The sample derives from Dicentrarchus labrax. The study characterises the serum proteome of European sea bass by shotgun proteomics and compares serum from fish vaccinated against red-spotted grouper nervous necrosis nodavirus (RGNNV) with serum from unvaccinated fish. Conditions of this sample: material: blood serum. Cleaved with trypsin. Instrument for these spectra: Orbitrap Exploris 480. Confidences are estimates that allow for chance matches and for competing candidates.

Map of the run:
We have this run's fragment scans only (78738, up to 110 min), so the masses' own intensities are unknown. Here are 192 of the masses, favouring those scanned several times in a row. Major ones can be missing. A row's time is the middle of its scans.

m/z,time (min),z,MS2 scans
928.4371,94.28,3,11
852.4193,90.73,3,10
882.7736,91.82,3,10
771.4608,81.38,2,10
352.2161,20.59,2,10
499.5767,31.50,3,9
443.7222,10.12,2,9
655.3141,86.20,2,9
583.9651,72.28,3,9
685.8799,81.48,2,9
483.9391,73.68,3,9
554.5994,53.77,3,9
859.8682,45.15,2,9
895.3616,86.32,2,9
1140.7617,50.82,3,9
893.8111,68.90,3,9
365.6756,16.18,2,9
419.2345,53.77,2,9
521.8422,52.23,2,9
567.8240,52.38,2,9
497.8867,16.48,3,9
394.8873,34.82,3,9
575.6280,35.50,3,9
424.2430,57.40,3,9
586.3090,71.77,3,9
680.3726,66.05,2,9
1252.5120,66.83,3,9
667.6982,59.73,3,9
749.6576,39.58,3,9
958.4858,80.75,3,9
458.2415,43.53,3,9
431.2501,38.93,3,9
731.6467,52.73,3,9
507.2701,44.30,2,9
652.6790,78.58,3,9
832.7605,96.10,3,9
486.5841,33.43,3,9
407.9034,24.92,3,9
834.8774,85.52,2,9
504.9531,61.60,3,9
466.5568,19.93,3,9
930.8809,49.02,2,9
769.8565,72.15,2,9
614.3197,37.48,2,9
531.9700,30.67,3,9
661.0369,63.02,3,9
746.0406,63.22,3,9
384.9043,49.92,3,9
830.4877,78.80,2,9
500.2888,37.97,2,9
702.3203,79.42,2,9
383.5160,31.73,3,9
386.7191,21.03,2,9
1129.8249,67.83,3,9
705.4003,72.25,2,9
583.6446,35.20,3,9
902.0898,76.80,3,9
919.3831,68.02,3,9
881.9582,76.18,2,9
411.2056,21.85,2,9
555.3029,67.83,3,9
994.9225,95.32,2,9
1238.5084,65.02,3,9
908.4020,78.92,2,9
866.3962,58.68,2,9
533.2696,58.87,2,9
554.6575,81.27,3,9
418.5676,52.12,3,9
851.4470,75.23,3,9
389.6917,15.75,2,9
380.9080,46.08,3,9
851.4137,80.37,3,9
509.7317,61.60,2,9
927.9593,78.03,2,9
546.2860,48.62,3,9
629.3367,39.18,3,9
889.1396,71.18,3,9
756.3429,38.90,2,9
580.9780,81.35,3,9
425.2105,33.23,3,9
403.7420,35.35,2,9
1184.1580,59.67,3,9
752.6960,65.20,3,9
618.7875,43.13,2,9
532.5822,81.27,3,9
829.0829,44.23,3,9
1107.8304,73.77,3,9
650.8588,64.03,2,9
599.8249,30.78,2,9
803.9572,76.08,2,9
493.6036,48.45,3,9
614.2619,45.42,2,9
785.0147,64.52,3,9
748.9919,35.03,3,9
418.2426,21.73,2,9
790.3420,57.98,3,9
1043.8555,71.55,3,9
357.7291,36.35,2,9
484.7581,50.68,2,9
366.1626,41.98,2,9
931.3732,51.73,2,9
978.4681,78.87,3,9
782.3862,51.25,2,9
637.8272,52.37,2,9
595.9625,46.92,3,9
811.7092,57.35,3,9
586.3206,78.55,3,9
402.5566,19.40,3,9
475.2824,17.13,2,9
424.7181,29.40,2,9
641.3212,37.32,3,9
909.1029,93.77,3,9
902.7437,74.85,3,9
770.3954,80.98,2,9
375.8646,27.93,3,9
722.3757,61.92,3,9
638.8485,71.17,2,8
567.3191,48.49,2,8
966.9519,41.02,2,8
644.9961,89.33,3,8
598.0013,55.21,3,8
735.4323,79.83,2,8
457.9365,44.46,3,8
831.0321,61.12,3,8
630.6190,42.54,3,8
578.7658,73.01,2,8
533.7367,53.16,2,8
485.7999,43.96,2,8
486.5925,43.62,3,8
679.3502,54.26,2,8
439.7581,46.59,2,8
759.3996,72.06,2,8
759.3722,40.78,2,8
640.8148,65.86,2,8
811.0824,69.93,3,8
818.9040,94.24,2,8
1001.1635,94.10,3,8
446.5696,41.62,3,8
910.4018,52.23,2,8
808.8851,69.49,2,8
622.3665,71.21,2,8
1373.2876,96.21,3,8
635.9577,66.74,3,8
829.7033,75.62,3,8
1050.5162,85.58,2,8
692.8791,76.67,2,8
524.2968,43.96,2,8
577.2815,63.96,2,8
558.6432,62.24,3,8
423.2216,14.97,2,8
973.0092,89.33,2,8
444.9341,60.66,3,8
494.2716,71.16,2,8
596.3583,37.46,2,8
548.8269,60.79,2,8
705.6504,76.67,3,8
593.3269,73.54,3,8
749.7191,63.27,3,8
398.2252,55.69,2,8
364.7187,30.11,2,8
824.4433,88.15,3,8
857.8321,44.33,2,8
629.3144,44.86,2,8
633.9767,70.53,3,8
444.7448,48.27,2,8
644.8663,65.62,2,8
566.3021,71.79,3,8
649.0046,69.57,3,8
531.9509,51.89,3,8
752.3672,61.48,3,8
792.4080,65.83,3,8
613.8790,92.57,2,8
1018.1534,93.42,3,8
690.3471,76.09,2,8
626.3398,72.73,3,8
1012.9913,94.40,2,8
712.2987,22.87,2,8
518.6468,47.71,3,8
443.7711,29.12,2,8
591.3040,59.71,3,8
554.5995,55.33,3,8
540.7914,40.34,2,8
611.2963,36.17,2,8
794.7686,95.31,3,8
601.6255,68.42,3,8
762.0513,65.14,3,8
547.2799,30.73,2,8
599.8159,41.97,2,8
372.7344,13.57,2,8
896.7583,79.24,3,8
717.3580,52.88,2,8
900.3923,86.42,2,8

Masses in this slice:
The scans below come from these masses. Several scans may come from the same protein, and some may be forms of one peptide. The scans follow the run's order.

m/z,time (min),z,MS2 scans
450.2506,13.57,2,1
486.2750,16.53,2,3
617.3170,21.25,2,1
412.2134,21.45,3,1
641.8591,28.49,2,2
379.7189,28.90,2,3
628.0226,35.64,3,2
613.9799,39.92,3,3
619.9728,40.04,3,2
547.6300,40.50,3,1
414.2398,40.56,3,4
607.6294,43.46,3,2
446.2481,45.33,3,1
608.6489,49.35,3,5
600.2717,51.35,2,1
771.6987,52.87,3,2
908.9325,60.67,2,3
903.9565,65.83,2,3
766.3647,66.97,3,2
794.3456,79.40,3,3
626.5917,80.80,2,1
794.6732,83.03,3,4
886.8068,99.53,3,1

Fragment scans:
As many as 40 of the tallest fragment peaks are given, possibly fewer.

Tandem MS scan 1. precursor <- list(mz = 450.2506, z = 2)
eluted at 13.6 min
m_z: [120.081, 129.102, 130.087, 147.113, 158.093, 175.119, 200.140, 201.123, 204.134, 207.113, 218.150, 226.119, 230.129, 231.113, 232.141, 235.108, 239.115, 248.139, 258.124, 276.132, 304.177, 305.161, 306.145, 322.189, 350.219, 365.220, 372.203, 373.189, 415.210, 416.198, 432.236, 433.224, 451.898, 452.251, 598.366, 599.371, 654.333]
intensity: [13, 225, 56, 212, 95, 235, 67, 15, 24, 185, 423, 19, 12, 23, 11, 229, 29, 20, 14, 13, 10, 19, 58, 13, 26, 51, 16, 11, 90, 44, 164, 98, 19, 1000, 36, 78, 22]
Best candidate: unknown

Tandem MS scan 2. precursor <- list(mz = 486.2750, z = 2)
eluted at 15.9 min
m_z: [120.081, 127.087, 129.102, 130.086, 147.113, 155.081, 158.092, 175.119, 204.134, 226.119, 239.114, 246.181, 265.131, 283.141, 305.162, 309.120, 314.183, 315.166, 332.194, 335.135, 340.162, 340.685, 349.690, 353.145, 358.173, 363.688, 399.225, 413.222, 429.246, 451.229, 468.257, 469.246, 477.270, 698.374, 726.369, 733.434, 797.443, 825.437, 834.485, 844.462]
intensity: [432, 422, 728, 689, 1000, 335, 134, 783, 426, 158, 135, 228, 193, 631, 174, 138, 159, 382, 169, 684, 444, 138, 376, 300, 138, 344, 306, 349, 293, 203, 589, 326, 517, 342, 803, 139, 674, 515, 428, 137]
Best candidate: HTRPSFVK - 0.98
From: Carboxylic ester hydrolase (ces3, A0A8C4HKP1)
Assignments:
mz,ion
147.113,y1
246.181,y2
733.434,y6
834.485,y7
239.114,b2
726.369,b6
363.688,b6++
825.437,b7
413.222,b7++
129.102,y1-H2O
130.086,y1-NH3
698.374,a6
797.443,a7
477.270,prec-H2O++
120.081,imm F

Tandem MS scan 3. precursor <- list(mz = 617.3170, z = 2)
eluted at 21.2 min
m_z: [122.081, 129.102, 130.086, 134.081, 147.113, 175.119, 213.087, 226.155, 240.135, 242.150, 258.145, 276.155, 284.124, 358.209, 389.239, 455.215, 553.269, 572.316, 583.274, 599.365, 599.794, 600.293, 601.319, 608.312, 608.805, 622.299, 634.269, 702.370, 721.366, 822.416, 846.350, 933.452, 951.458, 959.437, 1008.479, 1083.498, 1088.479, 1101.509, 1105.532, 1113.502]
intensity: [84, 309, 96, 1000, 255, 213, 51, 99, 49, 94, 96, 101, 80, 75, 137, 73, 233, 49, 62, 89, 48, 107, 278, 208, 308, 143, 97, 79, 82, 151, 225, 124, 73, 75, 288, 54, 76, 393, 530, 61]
Best candidate: KPGETVSLSC[+57.0215]R - 0.99
From: Ig-like domain-containing protein (A0A8P4K7P1)
Assignments:
mz,ion
175.119,y1
622.299,y5
721.366,y6
822.416,y7
951.458,y8
1008.479,y9
1105.532,y10
553.269,y10++
226.155,b2
933.452,y8-H2O
608.312,prec-H2O++
608.805,prec-NH3++
284.124,internal PGE

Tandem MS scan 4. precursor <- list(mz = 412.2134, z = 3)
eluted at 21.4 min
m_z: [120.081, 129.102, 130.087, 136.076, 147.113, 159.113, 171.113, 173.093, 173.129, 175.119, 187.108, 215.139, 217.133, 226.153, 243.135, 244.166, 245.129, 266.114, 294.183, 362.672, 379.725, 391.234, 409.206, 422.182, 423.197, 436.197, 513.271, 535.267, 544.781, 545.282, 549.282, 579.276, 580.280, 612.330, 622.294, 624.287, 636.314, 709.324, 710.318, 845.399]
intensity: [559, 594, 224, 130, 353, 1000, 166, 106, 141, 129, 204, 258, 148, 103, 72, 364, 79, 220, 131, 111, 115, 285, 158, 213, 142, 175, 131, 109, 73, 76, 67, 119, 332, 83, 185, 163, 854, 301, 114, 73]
Best candidate: KPGETVSLSC[+57.0215]R picked at isotope +1 - 0.85
From: Ig-like domain-containing protein (A0A8P4K7P1)
Assignments:
mz,ion
175.119,y1
422.182,y3
535.267,y4
622.294,y5
226.153,b2
513.271,b5
612.330,b6

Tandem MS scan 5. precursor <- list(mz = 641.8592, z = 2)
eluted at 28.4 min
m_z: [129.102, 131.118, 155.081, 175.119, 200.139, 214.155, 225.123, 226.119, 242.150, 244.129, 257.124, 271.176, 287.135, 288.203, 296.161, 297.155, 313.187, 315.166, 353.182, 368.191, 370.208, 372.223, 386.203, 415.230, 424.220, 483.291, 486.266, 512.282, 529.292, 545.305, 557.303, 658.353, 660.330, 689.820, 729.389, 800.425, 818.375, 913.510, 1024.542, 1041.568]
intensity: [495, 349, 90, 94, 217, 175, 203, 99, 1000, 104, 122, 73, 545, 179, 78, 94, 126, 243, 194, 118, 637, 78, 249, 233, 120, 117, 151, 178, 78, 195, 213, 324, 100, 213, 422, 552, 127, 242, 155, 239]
Best candidate: LQQLAATAAKPGN - 0.99
From: Carboxylic ester hydrolase (ces3, A0A8C4HKP1)
Assignments:
mz,ion
287.135,y3
415.230,y4
486.266,y5
557.303,y6
658.353,y7
729.389,y8
800.425,y9
913.510,y10
1041.568,y11
242.150,b2
370.208,b3
483.291,b4
1024.542,y11-NH3
512.282,y11-H2O++
225.123,b2-NH3
353.182,b3-NH3
214.155,a2
155.081,internal PG
200.139,internal AK
226.119,internal AAT-H2O
244.129,internal AAT
257.124,internal QQ
271.176,internal AAK
313.187,internal QLA
315.166,internal AATA
372.223,internal TAAK

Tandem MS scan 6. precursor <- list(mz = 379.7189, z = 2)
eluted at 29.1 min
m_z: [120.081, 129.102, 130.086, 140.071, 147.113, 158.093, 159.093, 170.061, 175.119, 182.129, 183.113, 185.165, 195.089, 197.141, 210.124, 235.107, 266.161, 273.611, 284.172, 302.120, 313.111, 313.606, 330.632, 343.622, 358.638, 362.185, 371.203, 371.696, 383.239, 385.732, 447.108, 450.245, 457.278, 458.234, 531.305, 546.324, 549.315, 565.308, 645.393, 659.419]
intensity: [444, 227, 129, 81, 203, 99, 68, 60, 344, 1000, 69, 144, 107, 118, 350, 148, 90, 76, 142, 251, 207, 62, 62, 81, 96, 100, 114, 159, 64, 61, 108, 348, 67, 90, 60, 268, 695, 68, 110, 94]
Best candidate: unassigned

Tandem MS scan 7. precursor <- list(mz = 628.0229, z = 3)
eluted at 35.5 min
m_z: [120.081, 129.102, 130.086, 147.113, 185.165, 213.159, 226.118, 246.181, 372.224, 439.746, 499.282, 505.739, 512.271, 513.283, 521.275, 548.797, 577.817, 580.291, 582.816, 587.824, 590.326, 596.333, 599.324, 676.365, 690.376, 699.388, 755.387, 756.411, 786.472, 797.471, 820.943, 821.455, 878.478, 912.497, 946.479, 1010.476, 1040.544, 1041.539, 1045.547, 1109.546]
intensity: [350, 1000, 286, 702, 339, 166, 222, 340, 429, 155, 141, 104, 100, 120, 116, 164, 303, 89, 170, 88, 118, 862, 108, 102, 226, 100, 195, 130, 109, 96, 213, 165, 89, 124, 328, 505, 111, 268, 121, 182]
Best candidate: LKEDRVHFATVTLPQK - 0.99
From: Carboxylic ester hydrolase (ces3, A0A8C4HKP1)
Assignments:
mz,ion
147.113,y1
372.224,y3
786.472,y7
756.411,y13++
820.943,y14++
878.478,b7
439.746,b7++
513.283,b8++
548.797,b9++
599.324,b10++
699.388,b12++
129.102,y1-H2O
130.086,y1-NH3
590.326,b10-H2O++
690.376,b12-H2O++
120.081,imm F
Likely co-fragmented peptide: M[+15.9949]YLRPGFEVK (2+), giving y2 246.181, b4 580.291, y6 676.365, b8 1010.476, b9 1109.546

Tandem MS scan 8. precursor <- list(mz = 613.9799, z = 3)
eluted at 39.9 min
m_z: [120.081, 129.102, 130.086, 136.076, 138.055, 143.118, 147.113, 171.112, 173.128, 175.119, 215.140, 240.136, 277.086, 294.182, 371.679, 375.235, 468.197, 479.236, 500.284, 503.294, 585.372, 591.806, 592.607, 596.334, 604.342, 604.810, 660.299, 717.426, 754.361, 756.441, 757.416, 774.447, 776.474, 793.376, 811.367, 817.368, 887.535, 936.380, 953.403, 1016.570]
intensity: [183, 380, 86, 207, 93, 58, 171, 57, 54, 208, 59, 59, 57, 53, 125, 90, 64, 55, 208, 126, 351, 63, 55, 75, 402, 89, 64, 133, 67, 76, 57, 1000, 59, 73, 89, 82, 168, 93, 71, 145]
Best candidate: QKQEYM[+15.9949]ELGLTQTVR - 0.99
From: Carboxylic ester hydrolase (ces3, A0A8C4HKP1)
Assignments:
mz,ion
175.119,y1
375.235,y3
503.294,y4
604.342,y5
717.426,y6
774.447,y7
887.535,y8
1016.570,y9
953.403,b7
756.441,y7-H2O
757.416,y7-NH3
240.136,b2-NH3
120.081,b2-H2O++
660.299,b5-NH3
936.380,b7-NH3
468.197,b7-H2O++
143.118,internal LG-CO
171.112,internal LG
215.140,internal LT
277.086,internal M[+15.9949]E
136.076,imm Y

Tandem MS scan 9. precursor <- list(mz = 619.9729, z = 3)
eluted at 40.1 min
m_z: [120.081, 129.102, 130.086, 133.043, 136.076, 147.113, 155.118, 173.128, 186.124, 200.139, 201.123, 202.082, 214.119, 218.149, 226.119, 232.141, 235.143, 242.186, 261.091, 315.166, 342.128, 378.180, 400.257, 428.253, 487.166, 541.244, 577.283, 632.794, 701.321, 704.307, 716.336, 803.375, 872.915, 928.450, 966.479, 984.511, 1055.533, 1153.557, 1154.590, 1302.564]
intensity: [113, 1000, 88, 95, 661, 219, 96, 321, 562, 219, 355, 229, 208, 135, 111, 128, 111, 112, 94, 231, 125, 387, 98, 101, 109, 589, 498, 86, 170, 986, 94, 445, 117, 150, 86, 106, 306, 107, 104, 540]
Best candidate: LSNLKPEDSAVYYC[+57.0215]AK - 0.99
From: Ig-like domain-containing protein (A0A8P4K7P1)
Assignments:
mz,ion
147.113,y1
218.149,y2
378.180,y3
541.244,y4
704.307,y5
803.375,y6
1302.564,y11
872.915,y15++
201.123,b2
315.166,b3
428.253,b4
1055.533,b10
129.102,y1-H2O
130.086,y1-NH3
200.139,y2-H2O
173.128,a2
400.257,a4
202.082,internal SN
242.186,internal LK
342.128,internal PED
487.166,internal YYC[+57.0215]
133.043,imm C(cam)
136.076,imm Y

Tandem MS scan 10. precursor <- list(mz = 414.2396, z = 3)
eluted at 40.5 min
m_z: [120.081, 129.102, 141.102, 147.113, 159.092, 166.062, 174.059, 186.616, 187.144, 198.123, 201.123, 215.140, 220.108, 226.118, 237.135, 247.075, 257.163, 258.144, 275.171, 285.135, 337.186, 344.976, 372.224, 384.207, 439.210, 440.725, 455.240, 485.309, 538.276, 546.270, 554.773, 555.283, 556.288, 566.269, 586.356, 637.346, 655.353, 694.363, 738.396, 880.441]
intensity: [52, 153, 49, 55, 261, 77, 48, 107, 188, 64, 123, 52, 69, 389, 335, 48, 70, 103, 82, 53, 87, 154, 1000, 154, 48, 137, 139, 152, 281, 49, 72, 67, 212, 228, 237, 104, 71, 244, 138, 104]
Against scan 7, the neutral mass is about 641.35 Da lighter. Shared peaks include scan 7's y1 and y3. Moved by the same mass: scan 7's b7 to 237.135 (b2 here).
Best candidate: VHFATVTLPQK - 0.99
From: Carboxylic ester hydrolase (ces3, A0A8C4HKP1)
Assignments:
mz,ion
147.113,y1
275.171,y2
372.224,y3
186.616,y3++
485.309,y4
586.356,y5
237.135,b2
384.207,b3
455.240,b4
556.288,b5
655.353,b6
129.102,y1-H2O
257.163,y2-H2O
258.144,y2-NH3
538.276,b5-H2O
637.346,b6-H2O
738.396,b7-H2O
187.144,internal TL-CO
198.123,internal PQ-CO
201.123,internal TV
215.140,internal TL
226.118,internal PQ
285.135,internal HF
120.081,imm F

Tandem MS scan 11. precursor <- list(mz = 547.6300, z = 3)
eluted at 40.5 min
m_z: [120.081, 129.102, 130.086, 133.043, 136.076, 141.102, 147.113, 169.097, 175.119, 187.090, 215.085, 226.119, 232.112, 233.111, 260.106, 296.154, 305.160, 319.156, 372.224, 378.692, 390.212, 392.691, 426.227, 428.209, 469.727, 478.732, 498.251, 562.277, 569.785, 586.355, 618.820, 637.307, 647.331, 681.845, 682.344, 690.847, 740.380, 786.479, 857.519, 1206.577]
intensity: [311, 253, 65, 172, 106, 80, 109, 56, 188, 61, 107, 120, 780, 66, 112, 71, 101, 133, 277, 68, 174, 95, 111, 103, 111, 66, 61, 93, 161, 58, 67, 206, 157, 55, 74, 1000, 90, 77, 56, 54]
Against scan 7, the neutral mass is about 241.18 Da lighter. Recurring here: that scan's y1, y3 and y7. Shifted by that mass, divided by the ion's charge: scan 7's b7 to 637.307 (b5 here), b7++ to 319.156 (b5++ here), b8++ to 392.691 (b6++ here), b9++ to 428.209 (b7++ here), b10++ to 478.732 (b8++ here).
Best candidate: EDRVHFATVTLPQK - 0.99
From: Carboxylic ester hydrolase (ces3, A0A8C4HKP1)
Assignments:
mz,ion
147.113,y1
372.224,y3
586.355,y5
786.479,y7
857.519,y8
637.307,b5
319.156,b5++
392.691,b6++
428.209,b7++
478.732,b8++
129.102,y1-H2O
130.086,y1-NH3
469.727,b8-H2O++
569.785,b10-H2O++
120.081,imm F

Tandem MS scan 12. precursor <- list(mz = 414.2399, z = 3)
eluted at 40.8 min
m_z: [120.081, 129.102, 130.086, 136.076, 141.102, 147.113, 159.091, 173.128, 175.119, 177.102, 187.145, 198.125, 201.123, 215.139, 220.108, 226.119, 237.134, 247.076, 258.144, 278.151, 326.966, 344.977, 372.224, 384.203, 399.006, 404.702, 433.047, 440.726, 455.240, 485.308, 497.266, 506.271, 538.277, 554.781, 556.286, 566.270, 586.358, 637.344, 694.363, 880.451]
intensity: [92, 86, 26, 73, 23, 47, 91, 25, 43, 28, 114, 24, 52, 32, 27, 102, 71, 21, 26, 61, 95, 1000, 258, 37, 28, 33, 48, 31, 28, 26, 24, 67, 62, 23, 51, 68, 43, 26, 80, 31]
The same precursor as scan 10 and at about the same time. The peaks in common include that scan's b2, b3, b4, b5, y1, y3, y4 and y5.
Best candidate: VHFATVTLPQK - 0.99
From: Carboxylic ester hydrolase (ces3, A0A8C4HKP1)
Assignments:
mz,ion
147.113,y1
372.224,y3
485.308,y4
586.358,y5
237.134,b2
384.203,b3
455.240,b4
556.286,b5
129.102,y1-H2O
130.086,y1-NH3
258.144,y2-NH3
538.277,b5-H2O
637.344,b6-H2O
120.081,imm F

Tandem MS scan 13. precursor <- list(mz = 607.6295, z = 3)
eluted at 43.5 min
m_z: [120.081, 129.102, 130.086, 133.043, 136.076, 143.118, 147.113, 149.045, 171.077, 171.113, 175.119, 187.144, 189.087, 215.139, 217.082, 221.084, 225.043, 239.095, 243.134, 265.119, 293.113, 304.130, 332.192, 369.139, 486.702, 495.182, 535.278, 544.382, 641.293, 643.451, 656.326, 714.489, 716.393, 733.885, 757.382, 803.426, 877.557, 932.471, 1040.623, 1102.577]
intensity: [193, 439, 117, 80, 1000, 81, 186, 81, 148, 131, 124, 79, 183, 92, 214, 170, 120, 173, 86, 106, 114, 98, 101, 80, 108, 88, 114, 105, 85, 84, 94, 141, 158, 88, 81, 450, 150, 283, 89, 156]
Best candidate: QIVEEEEEVNYRQR - 0.45
From: iodotyrosine deiodinase (iyd, A0A8C4E0C5), if the peptide is right
Assignments:
mz,ion
175.119,y1
136.076,imm Y
Likely co-fragmented peptide: LGLESGVEVGQK (2+), giving y1 147.113, b2 171.113, y3 332.192, y7 716.393, y8 803.426, y9 932.471, y11 1102.577

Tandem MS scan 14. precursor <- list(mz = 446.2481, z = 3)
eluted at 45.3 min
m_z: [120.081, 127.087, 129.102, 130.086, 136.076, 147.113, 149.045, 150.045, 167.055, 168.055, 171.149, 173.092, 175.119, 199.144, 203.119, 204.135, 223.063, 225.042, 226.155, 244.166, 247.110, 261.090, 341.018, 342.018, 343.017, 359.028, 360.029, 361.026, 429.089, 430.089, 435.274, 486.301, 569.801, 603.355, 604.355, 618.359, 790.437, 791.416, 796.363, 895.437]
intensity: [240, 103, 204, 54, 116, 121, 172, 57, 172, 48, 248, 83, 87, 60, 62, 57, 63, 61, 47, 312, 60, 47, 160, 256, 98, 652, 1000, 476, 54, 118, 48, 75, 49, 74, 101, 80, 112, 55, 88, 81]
Best candidate: VVMELHADVVPK - 0.90
From: Peptidyl-prolyl cis-trans isomerase (ppiaa, A0A8P4GLS2)
Assignments:
mz,ion
147.113,y1
244.166,y2
569.801,y10++
199.144,b2
895.437,b8
129.102,y1-H2O
130.086,y1-NH3
226.155,y2-H2O
171.149,a2

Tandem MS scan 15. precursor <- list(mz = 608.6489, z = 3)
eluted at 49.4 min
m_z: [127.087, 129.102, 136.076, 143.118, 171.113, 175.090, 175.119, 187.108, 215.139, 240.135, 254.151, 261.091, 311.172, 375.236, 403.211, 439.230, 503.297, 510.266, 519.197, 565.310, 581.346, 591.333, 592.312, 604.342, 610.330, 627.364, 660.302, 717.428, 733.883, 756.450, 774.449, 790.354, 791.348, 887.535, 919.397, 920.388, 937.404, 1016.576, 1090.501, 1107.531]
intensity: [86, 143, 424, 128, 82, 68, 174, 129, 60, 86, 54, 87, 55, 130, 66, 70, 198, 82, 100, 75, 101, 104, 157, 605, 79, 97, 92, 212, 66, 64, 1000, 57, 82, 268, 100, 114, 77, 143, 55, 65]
Compared with scan 8, this peptide measures about 15.99 Da lighter. The peaks in common include that scan's y1, y3, y4, y5, y6, y7, y8 and y9. Moved by the same mass: scan 8's b7 to 937.404.
Best candidate: QKQEYMELGLTQTVR - 0.99
From: Carboxylic ester hydrolase (ces3, A0A8C4HKP1)
Assignments:
mz,ion
175.119,y1
375.236,y3
503.297,y4
604.342,y5
717.428,y6
774.449,y7
887.535,y8
1016.576,y9
937.404,b7
565.310,y10-H2O++
240.135,b2-NH3
660.302,b5-NH3
790.354,b6-H2O
791.348,b6-NH3
919.397,b7-H2O
920.388,b7-NH3
1090.501,b9-NH3
143.118,internal LG-CO
171.113,internal LG
215.139,internal LT
261.091,internal ME
136.076,imm Y

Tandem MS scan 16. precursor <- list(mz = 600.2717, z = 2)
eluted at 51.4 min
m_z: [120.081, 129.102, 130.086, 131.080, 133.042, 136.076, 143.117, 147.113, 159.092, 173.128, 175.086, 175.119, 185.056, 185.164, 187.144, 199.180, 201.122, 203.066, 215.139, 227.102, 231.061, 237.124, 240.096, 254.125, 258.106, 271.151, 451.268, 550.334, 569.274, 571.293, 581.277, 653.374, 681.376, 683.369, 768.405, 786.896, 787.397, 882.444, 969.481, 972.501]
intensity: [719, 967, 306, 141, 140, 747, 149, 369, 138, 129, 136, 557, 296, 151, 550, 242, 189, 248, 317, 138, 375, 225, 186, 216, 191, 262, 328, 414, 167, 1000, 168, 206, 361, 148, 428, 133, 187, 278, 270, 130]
Best candidate: DDSNSMVYLR - 0.99
From: Ig-like domain-containing protein (A0A8P4K7P1) (or a close relative)
Assignments:
mz,ion
175.119,y1
451.268,y3
550.334,y4
681.376,y5
768.405,y6
882.444,y7
969.481,y8
231.061,b2
203.066,a2
136.076,imm Y

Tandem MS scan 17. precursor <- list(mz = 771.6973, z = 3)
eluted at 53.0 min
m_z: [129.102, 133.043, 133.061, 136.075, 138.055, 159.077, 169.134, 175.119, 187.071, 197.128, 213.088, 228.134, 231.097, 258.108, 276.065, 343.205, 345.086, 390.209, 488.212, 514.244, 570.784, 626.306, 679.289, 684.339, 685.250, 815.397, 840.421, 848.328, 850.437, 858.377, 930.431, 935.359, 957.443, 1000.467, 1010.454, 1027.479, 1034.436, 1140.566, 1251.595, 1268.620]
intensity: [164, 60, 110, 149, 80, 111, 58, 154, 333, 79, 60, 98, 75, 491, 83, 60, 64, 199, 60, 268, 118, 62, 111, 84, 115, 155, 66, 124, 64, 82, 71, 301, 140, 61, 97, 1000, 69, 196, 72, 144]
Best candidate: VAGYHSDAGVPVYM[+15.9949]YEFVHR - 0.90
From: Carboxylic ester hydrolase (ces3, A0A8C4HKP1)
Assignments:
mz,ion
175.119,y1
228.134,b3
858.377,b9
957.443,b10
136.075,imm Y

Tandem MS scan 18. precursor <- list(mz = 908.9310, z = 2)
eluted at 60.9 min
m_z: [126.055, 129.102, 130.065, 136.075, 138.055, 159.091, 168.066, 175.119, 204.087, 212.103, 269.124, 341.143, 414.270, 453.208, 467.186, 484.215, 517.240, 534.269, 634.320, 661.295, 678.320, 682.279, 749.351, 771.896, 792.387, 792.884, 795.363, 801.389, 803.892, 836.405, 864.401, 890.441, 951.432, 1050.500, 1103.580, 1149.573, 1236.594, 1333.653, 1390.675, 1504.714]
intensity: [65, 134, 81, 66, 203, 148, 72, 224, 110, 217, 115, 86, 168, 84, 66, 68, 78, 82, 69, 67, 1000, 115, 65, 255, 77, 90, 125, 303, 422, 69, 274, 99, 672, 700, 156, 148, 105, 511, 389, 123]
Best candidate: AGSPNGPSVVSWPQYDR - 0.99
From: Carboxylic ester hydrolase (ces3, A0A8C4HKP1)
Assignments:
mz,ion
175.119,y1
453.208,y3
678.320,y5
864.401,y6
951.432,y7
1050.500,y8
1149.573,y9
1333.653,y11
1390.675,y12
1504.714,y13
801.389,y14++
484.215,b6
1236.594,b13
661.295,y5-NH3
517.240,y8-NH3++
792.387,y14-H2O++
467.186,b6-NH3
749.351,b9-H2O
212.103,internal PN
269.124,internal PNG
136.075,imm Y
159.091,imm W
792.884,y14-H2O++ M+1

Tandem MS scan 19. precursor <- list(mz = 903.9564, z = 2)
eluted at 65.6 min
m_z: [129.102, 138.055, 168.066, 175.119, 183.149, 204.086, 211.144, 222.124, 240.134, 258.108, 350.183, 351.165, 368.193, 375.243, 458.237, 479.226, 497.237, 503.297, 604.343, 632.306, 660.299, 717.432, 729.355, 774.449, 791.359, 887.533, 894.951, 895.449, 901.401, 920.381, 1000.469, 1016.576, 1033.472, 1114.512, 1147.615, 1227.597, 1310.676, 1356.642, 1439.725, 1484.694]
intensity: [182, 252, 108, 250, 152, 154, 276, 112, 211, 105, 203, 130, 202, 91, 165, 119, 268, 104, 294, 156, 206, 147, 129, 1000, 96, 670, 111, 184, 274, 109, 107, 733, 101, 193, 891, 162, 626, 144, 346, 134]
Relative to scan 15, this peptide measures about 17.03 Da lighter. Recurring here: that scan's y1, y4, y5, y6, y7, y8 and y9. Moved by the same mass: scan 15's b7 to 920.381.
Best candidate: [-17.0265]-QKQEYMELGLTQTVR - 0.99
From: Carboxylic ester hydrolase (ces3, A0A8C4HKP1)
Assignments:
mz,ion
175.119,y1
503.297,y4
604.343,y5
717.432,y6
774.449,y7
887.533,y8
1016.576,y9
1147.615,y10
1310.676,y11
1439.725,y12
240.134,b2
368.193,b3
497.237,b4
660.299,b5
920.381,b7
1033.472,b8
222.124,b2-H2O
350.183,b3-H2O
351.165,b3-NH3
479.226,b4-H2O
632.306,a5
894.951,prec-H2O++
895.449,prec-NH3++
258.108,internal QE

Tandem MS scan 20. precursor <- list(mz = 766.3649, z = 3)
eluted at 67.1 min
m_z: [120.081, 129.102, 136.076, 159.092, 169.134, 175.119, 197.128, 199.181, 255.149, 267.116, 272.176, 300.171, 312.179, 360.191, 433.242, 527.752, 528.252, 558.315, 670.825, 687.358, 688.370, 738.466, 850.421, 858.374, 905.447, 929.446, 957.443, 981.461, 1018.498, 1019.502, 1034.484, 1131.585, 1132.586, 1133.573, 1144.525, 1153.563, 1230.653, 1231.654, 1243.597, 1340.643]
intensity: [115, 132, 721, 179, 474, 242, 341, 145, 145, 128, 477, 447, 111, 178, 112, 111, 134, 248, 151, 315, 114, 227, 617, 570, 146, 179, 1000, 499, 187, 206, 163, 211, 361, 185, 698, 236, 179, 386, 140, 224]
Compared with scan 17, this peptide measures about 16.00 Da lighter. Recurring here: scan 17's b9, b10 and y1.
Best candidate: VAGYHSDAGVPVYMYEFVHR - 0.99
From: Carboxylic ester hydrolase (ces3, A0A8C4HKP1)
Assignments:
mz,ion
175.119,y1
312.179,y2
558.315,y4
687.358,y5
850.421,y6
981.461,y7
1144.525,y8
1243.597,y9
1340.643,y10
670.825,y10++
528.252,b5
858.374,b9
957.443,b10
527.752,b11++
1153.563,b12
929.446,a10
169.134,internal VP-CO
197.128,internal VP
360.191,internal PVY
120.081,imm F
136.076,imm Y

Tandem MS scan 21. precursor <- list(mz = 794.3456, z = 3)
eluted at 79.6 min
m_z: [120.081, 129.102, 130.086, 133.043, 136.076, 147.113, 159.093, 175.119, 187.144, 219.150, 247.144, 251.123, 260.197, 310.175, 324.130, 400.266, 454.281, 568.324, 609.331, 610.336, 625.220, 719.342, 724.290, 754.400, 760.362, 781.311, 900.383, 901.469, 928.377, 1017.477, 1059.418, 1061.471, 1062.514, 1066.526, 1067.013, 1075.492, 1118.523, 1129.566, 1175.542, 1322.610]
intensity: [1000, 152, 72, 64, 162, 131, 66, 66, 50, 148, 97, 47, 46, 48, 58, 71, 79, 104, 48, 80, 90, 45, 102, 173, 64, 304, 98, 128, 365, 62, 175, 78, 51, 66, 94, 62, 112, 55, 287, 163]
Best candidate: ADHADDVGFMFGGC[+57.0215]FWNGHIK - 0.99
From: Carboxylic ester hydrolase (ces3, A0A8C4HKP1)
Assignments:
mz,ion
147.113,y1
260.197,y2
454.281,y4
568.324,y5
754.400,y6
901.469,y7
1118.523,y9
1175.542,y10
1322.610,y11
324.130,b3
625.220,b6
724.290,b7
781.311,b8
928.377,b9
1059.418,b10
129.102,y1-H2O
130.086,y1-NH3
900.383,a9
120.081,imm F
133.043,imm C(cam)
159.093,imm W

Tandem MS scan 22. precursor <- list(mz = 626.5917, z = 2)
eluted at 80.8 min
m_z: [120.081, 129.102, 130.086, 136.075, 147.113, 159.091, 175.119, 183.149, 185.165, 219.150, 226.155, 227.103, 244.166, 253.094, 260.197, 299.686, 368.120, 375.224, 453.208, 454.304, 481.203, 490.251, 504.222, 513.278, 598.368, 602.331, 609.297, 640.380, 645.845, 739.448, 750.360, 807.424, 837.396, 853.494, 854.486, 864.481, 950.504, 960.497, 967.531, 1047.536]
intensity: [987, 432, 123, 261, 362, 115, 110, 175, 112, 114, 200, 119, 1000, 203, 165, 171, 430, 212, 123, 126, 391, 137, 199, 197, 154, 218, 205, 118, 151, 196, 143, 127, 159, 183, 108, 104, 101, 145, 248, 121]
Best candidate: no reliable match

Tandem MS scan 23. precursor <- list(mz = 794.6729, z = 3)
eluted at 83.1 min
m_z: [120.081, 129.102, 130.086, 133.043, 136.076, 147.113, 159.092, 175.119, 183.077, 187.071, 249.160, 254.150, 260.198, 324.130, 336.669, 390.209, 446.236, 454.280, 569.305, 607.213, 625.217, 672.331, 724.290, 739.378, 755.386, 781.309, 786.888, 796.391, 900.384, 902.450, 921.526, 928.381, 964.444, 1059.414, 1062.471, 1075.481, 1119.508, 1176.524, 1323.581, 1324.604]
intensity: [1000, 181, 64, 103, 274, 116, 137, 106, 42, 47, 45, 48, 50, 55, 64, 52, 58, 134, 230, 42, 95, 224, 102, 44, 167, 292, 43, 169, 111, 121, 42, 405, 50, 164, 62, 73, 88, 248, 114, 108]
Compared with scan 21, the neutral mass is about 0.98 Da heavier. Recurring here: scan 21's b6, b7, b8, b9, b10, y1, y2 and y4. Moved by the same mass: that scan's y5 to 569.305, y6 to 755.386, y7 to 902.450, y9 to 1119.508, y10 to 1176.524.
Best candidate: ADHADDVGFMFGGC[+57.0215]FWN[+0.9840]GHIK - 0.99
From: Carboxylic ester hydrolase (ces3, A0A8C4HKP1)
Assignments:
mz,ion
147.113,y1
260.198,y2
454.280,y4
569.305,y5
755.386,y6
902.450,y7
1062.471,y8
1119.508,y9
1176.524,y10
1323.581,y11
187.071,b2
324.130,b3
625.217,b6
724.290,b7
781.309,b8
928.381,b9
1059.414,b10
129.102,y1-H2O
130.086,y1-NH3
607.213,b6-H2O
900.384,a9
120.081,imm F
133.043,imm C(cam)
159.092,imm W

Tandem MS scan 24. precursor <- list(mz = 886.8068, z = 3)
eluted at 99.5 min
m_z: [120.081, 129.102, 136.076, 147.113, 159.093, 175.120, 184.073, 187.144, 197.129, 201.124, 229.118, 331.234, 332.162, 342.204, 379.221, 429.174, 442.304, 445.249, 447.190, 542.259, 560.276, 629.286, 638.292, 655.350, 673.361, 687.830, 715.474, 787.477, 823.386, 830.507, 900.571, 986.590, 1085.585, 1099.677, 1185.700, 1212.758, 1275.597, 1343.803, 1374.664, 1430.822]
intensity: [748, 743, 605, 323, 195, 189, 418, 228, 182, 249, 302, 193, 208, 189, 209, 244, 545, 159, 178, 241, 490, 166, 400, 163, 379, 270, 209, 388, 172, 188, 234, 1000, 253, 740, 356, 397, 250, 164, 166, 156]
Best candidate: TPEEIRDGFTEVVGDLLMTLPVVK - 0.90
From: Carboxylic ester hydrolase (ces3, A0A8C4HKP1)
Assignments:
mz,ion
147.113,y1
442.304,y4
787.477,y7
900.571,y8
1185.700,y11
1275.597,b11
638.292,b11++
1374.664,b12
687.830,b12++
823.386,b15++
129.102,y1-H2O
629.286,b11-H2O++
120.081,imm F
Likely co-fragmented peptide: IDLSMLIVGDGLTIAIK (2+), giving b2 229.118, y3 331.234, b3 342.204, b5 560.276, b6 673.361, y7 715.474, y10 986.590, y11 1099.677, y12 1212.758, y13 1343.803

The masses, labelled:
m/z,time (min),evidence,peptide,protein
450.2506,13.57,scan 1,unassigned,-
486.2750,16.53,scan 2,HTRPSFVK,ces3
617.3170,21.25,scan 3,KPGETVSLSC[+57.0215]R,Ig-like domain-containing protein (A0A8P4K7P1)
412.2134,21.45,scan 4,KPGETVSLSC[+57.0215]R picked at isotope +1,Ig-like domain-containing protein (A0A8P4K7P1)
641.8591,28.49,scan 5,LQQLAATAAKPGN,ces3
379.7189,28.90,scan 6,unassigned,-
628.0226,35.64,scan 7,LKEDRVHFATVTLPQK,ces3
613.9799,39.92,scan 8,QKQEYM[+15.9949]ELGLTQTVR,ces3
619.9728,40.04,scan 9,LSNLKPEDSAVYYC[+57.0215]AK,Ig-like domain-containing protein (A0A8P4K7P1)
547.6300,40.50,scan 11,EDRVHFATVTLPQK,ces3
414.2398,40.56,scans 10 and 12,VHFATVTLPQK,ces3
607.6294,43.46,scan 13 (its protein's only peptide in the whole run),QIVEEEEEVNYRQR (only a guess),"iyd, if the peptide is right (rests on one peptide)"
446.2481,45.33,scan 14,VVMELHADVVPK,ppiaa
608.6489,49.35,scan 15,QKQEYMELGLTQTVR,ces3
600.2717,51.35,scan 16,DDSNSMVYLR,Ig-like domain-containing protein (A0A8P4K7P1) (or a close relative)
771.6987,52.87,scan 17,VAGYHSDAGVPVYM[+15.9949]YEFVHR,ces3
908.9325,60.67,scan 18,AGSPNGPSVVSWPQYDR,ces3
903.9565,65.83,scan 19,[-17.0265]-QKQEYMELGLTQTVR,ces3
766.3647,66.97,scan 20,VAGYHSDAGVPVYMYEFVHR,ces3
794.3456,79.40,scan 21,ADHADDVGFMFGGC[+57.0215]FWNGHIK,ces3
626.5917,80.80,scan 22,unassigned,-
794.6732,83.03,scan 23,ADHADDVGFMFGGC[+57.0215]FWN[+0.9840]GHIK,ces3
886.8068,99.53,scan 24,TPEEIRDGFTEVVGDLLMTLPVVK,ces3

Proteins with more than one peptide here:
- Scans 2, 5, 7, 8, 10, 11, 12, 15, 17, 18, 19, 20, 21, 23 and 24: 10 peptides of Carboxylic ester hydrolase (ces3, A0A8C4HKP1). These scans cover residues 393-436, 442-470, 496-527 and 530-558 of its 558 residues.
- Scans 3, 4, 9 and 16: 3 peptides of Ig-like domain-containing protein (A0A8P4K7P1). These scans cover residues 33-43 and 93-118 of its 148 residues. 1 of the peptides could also come from a close relative.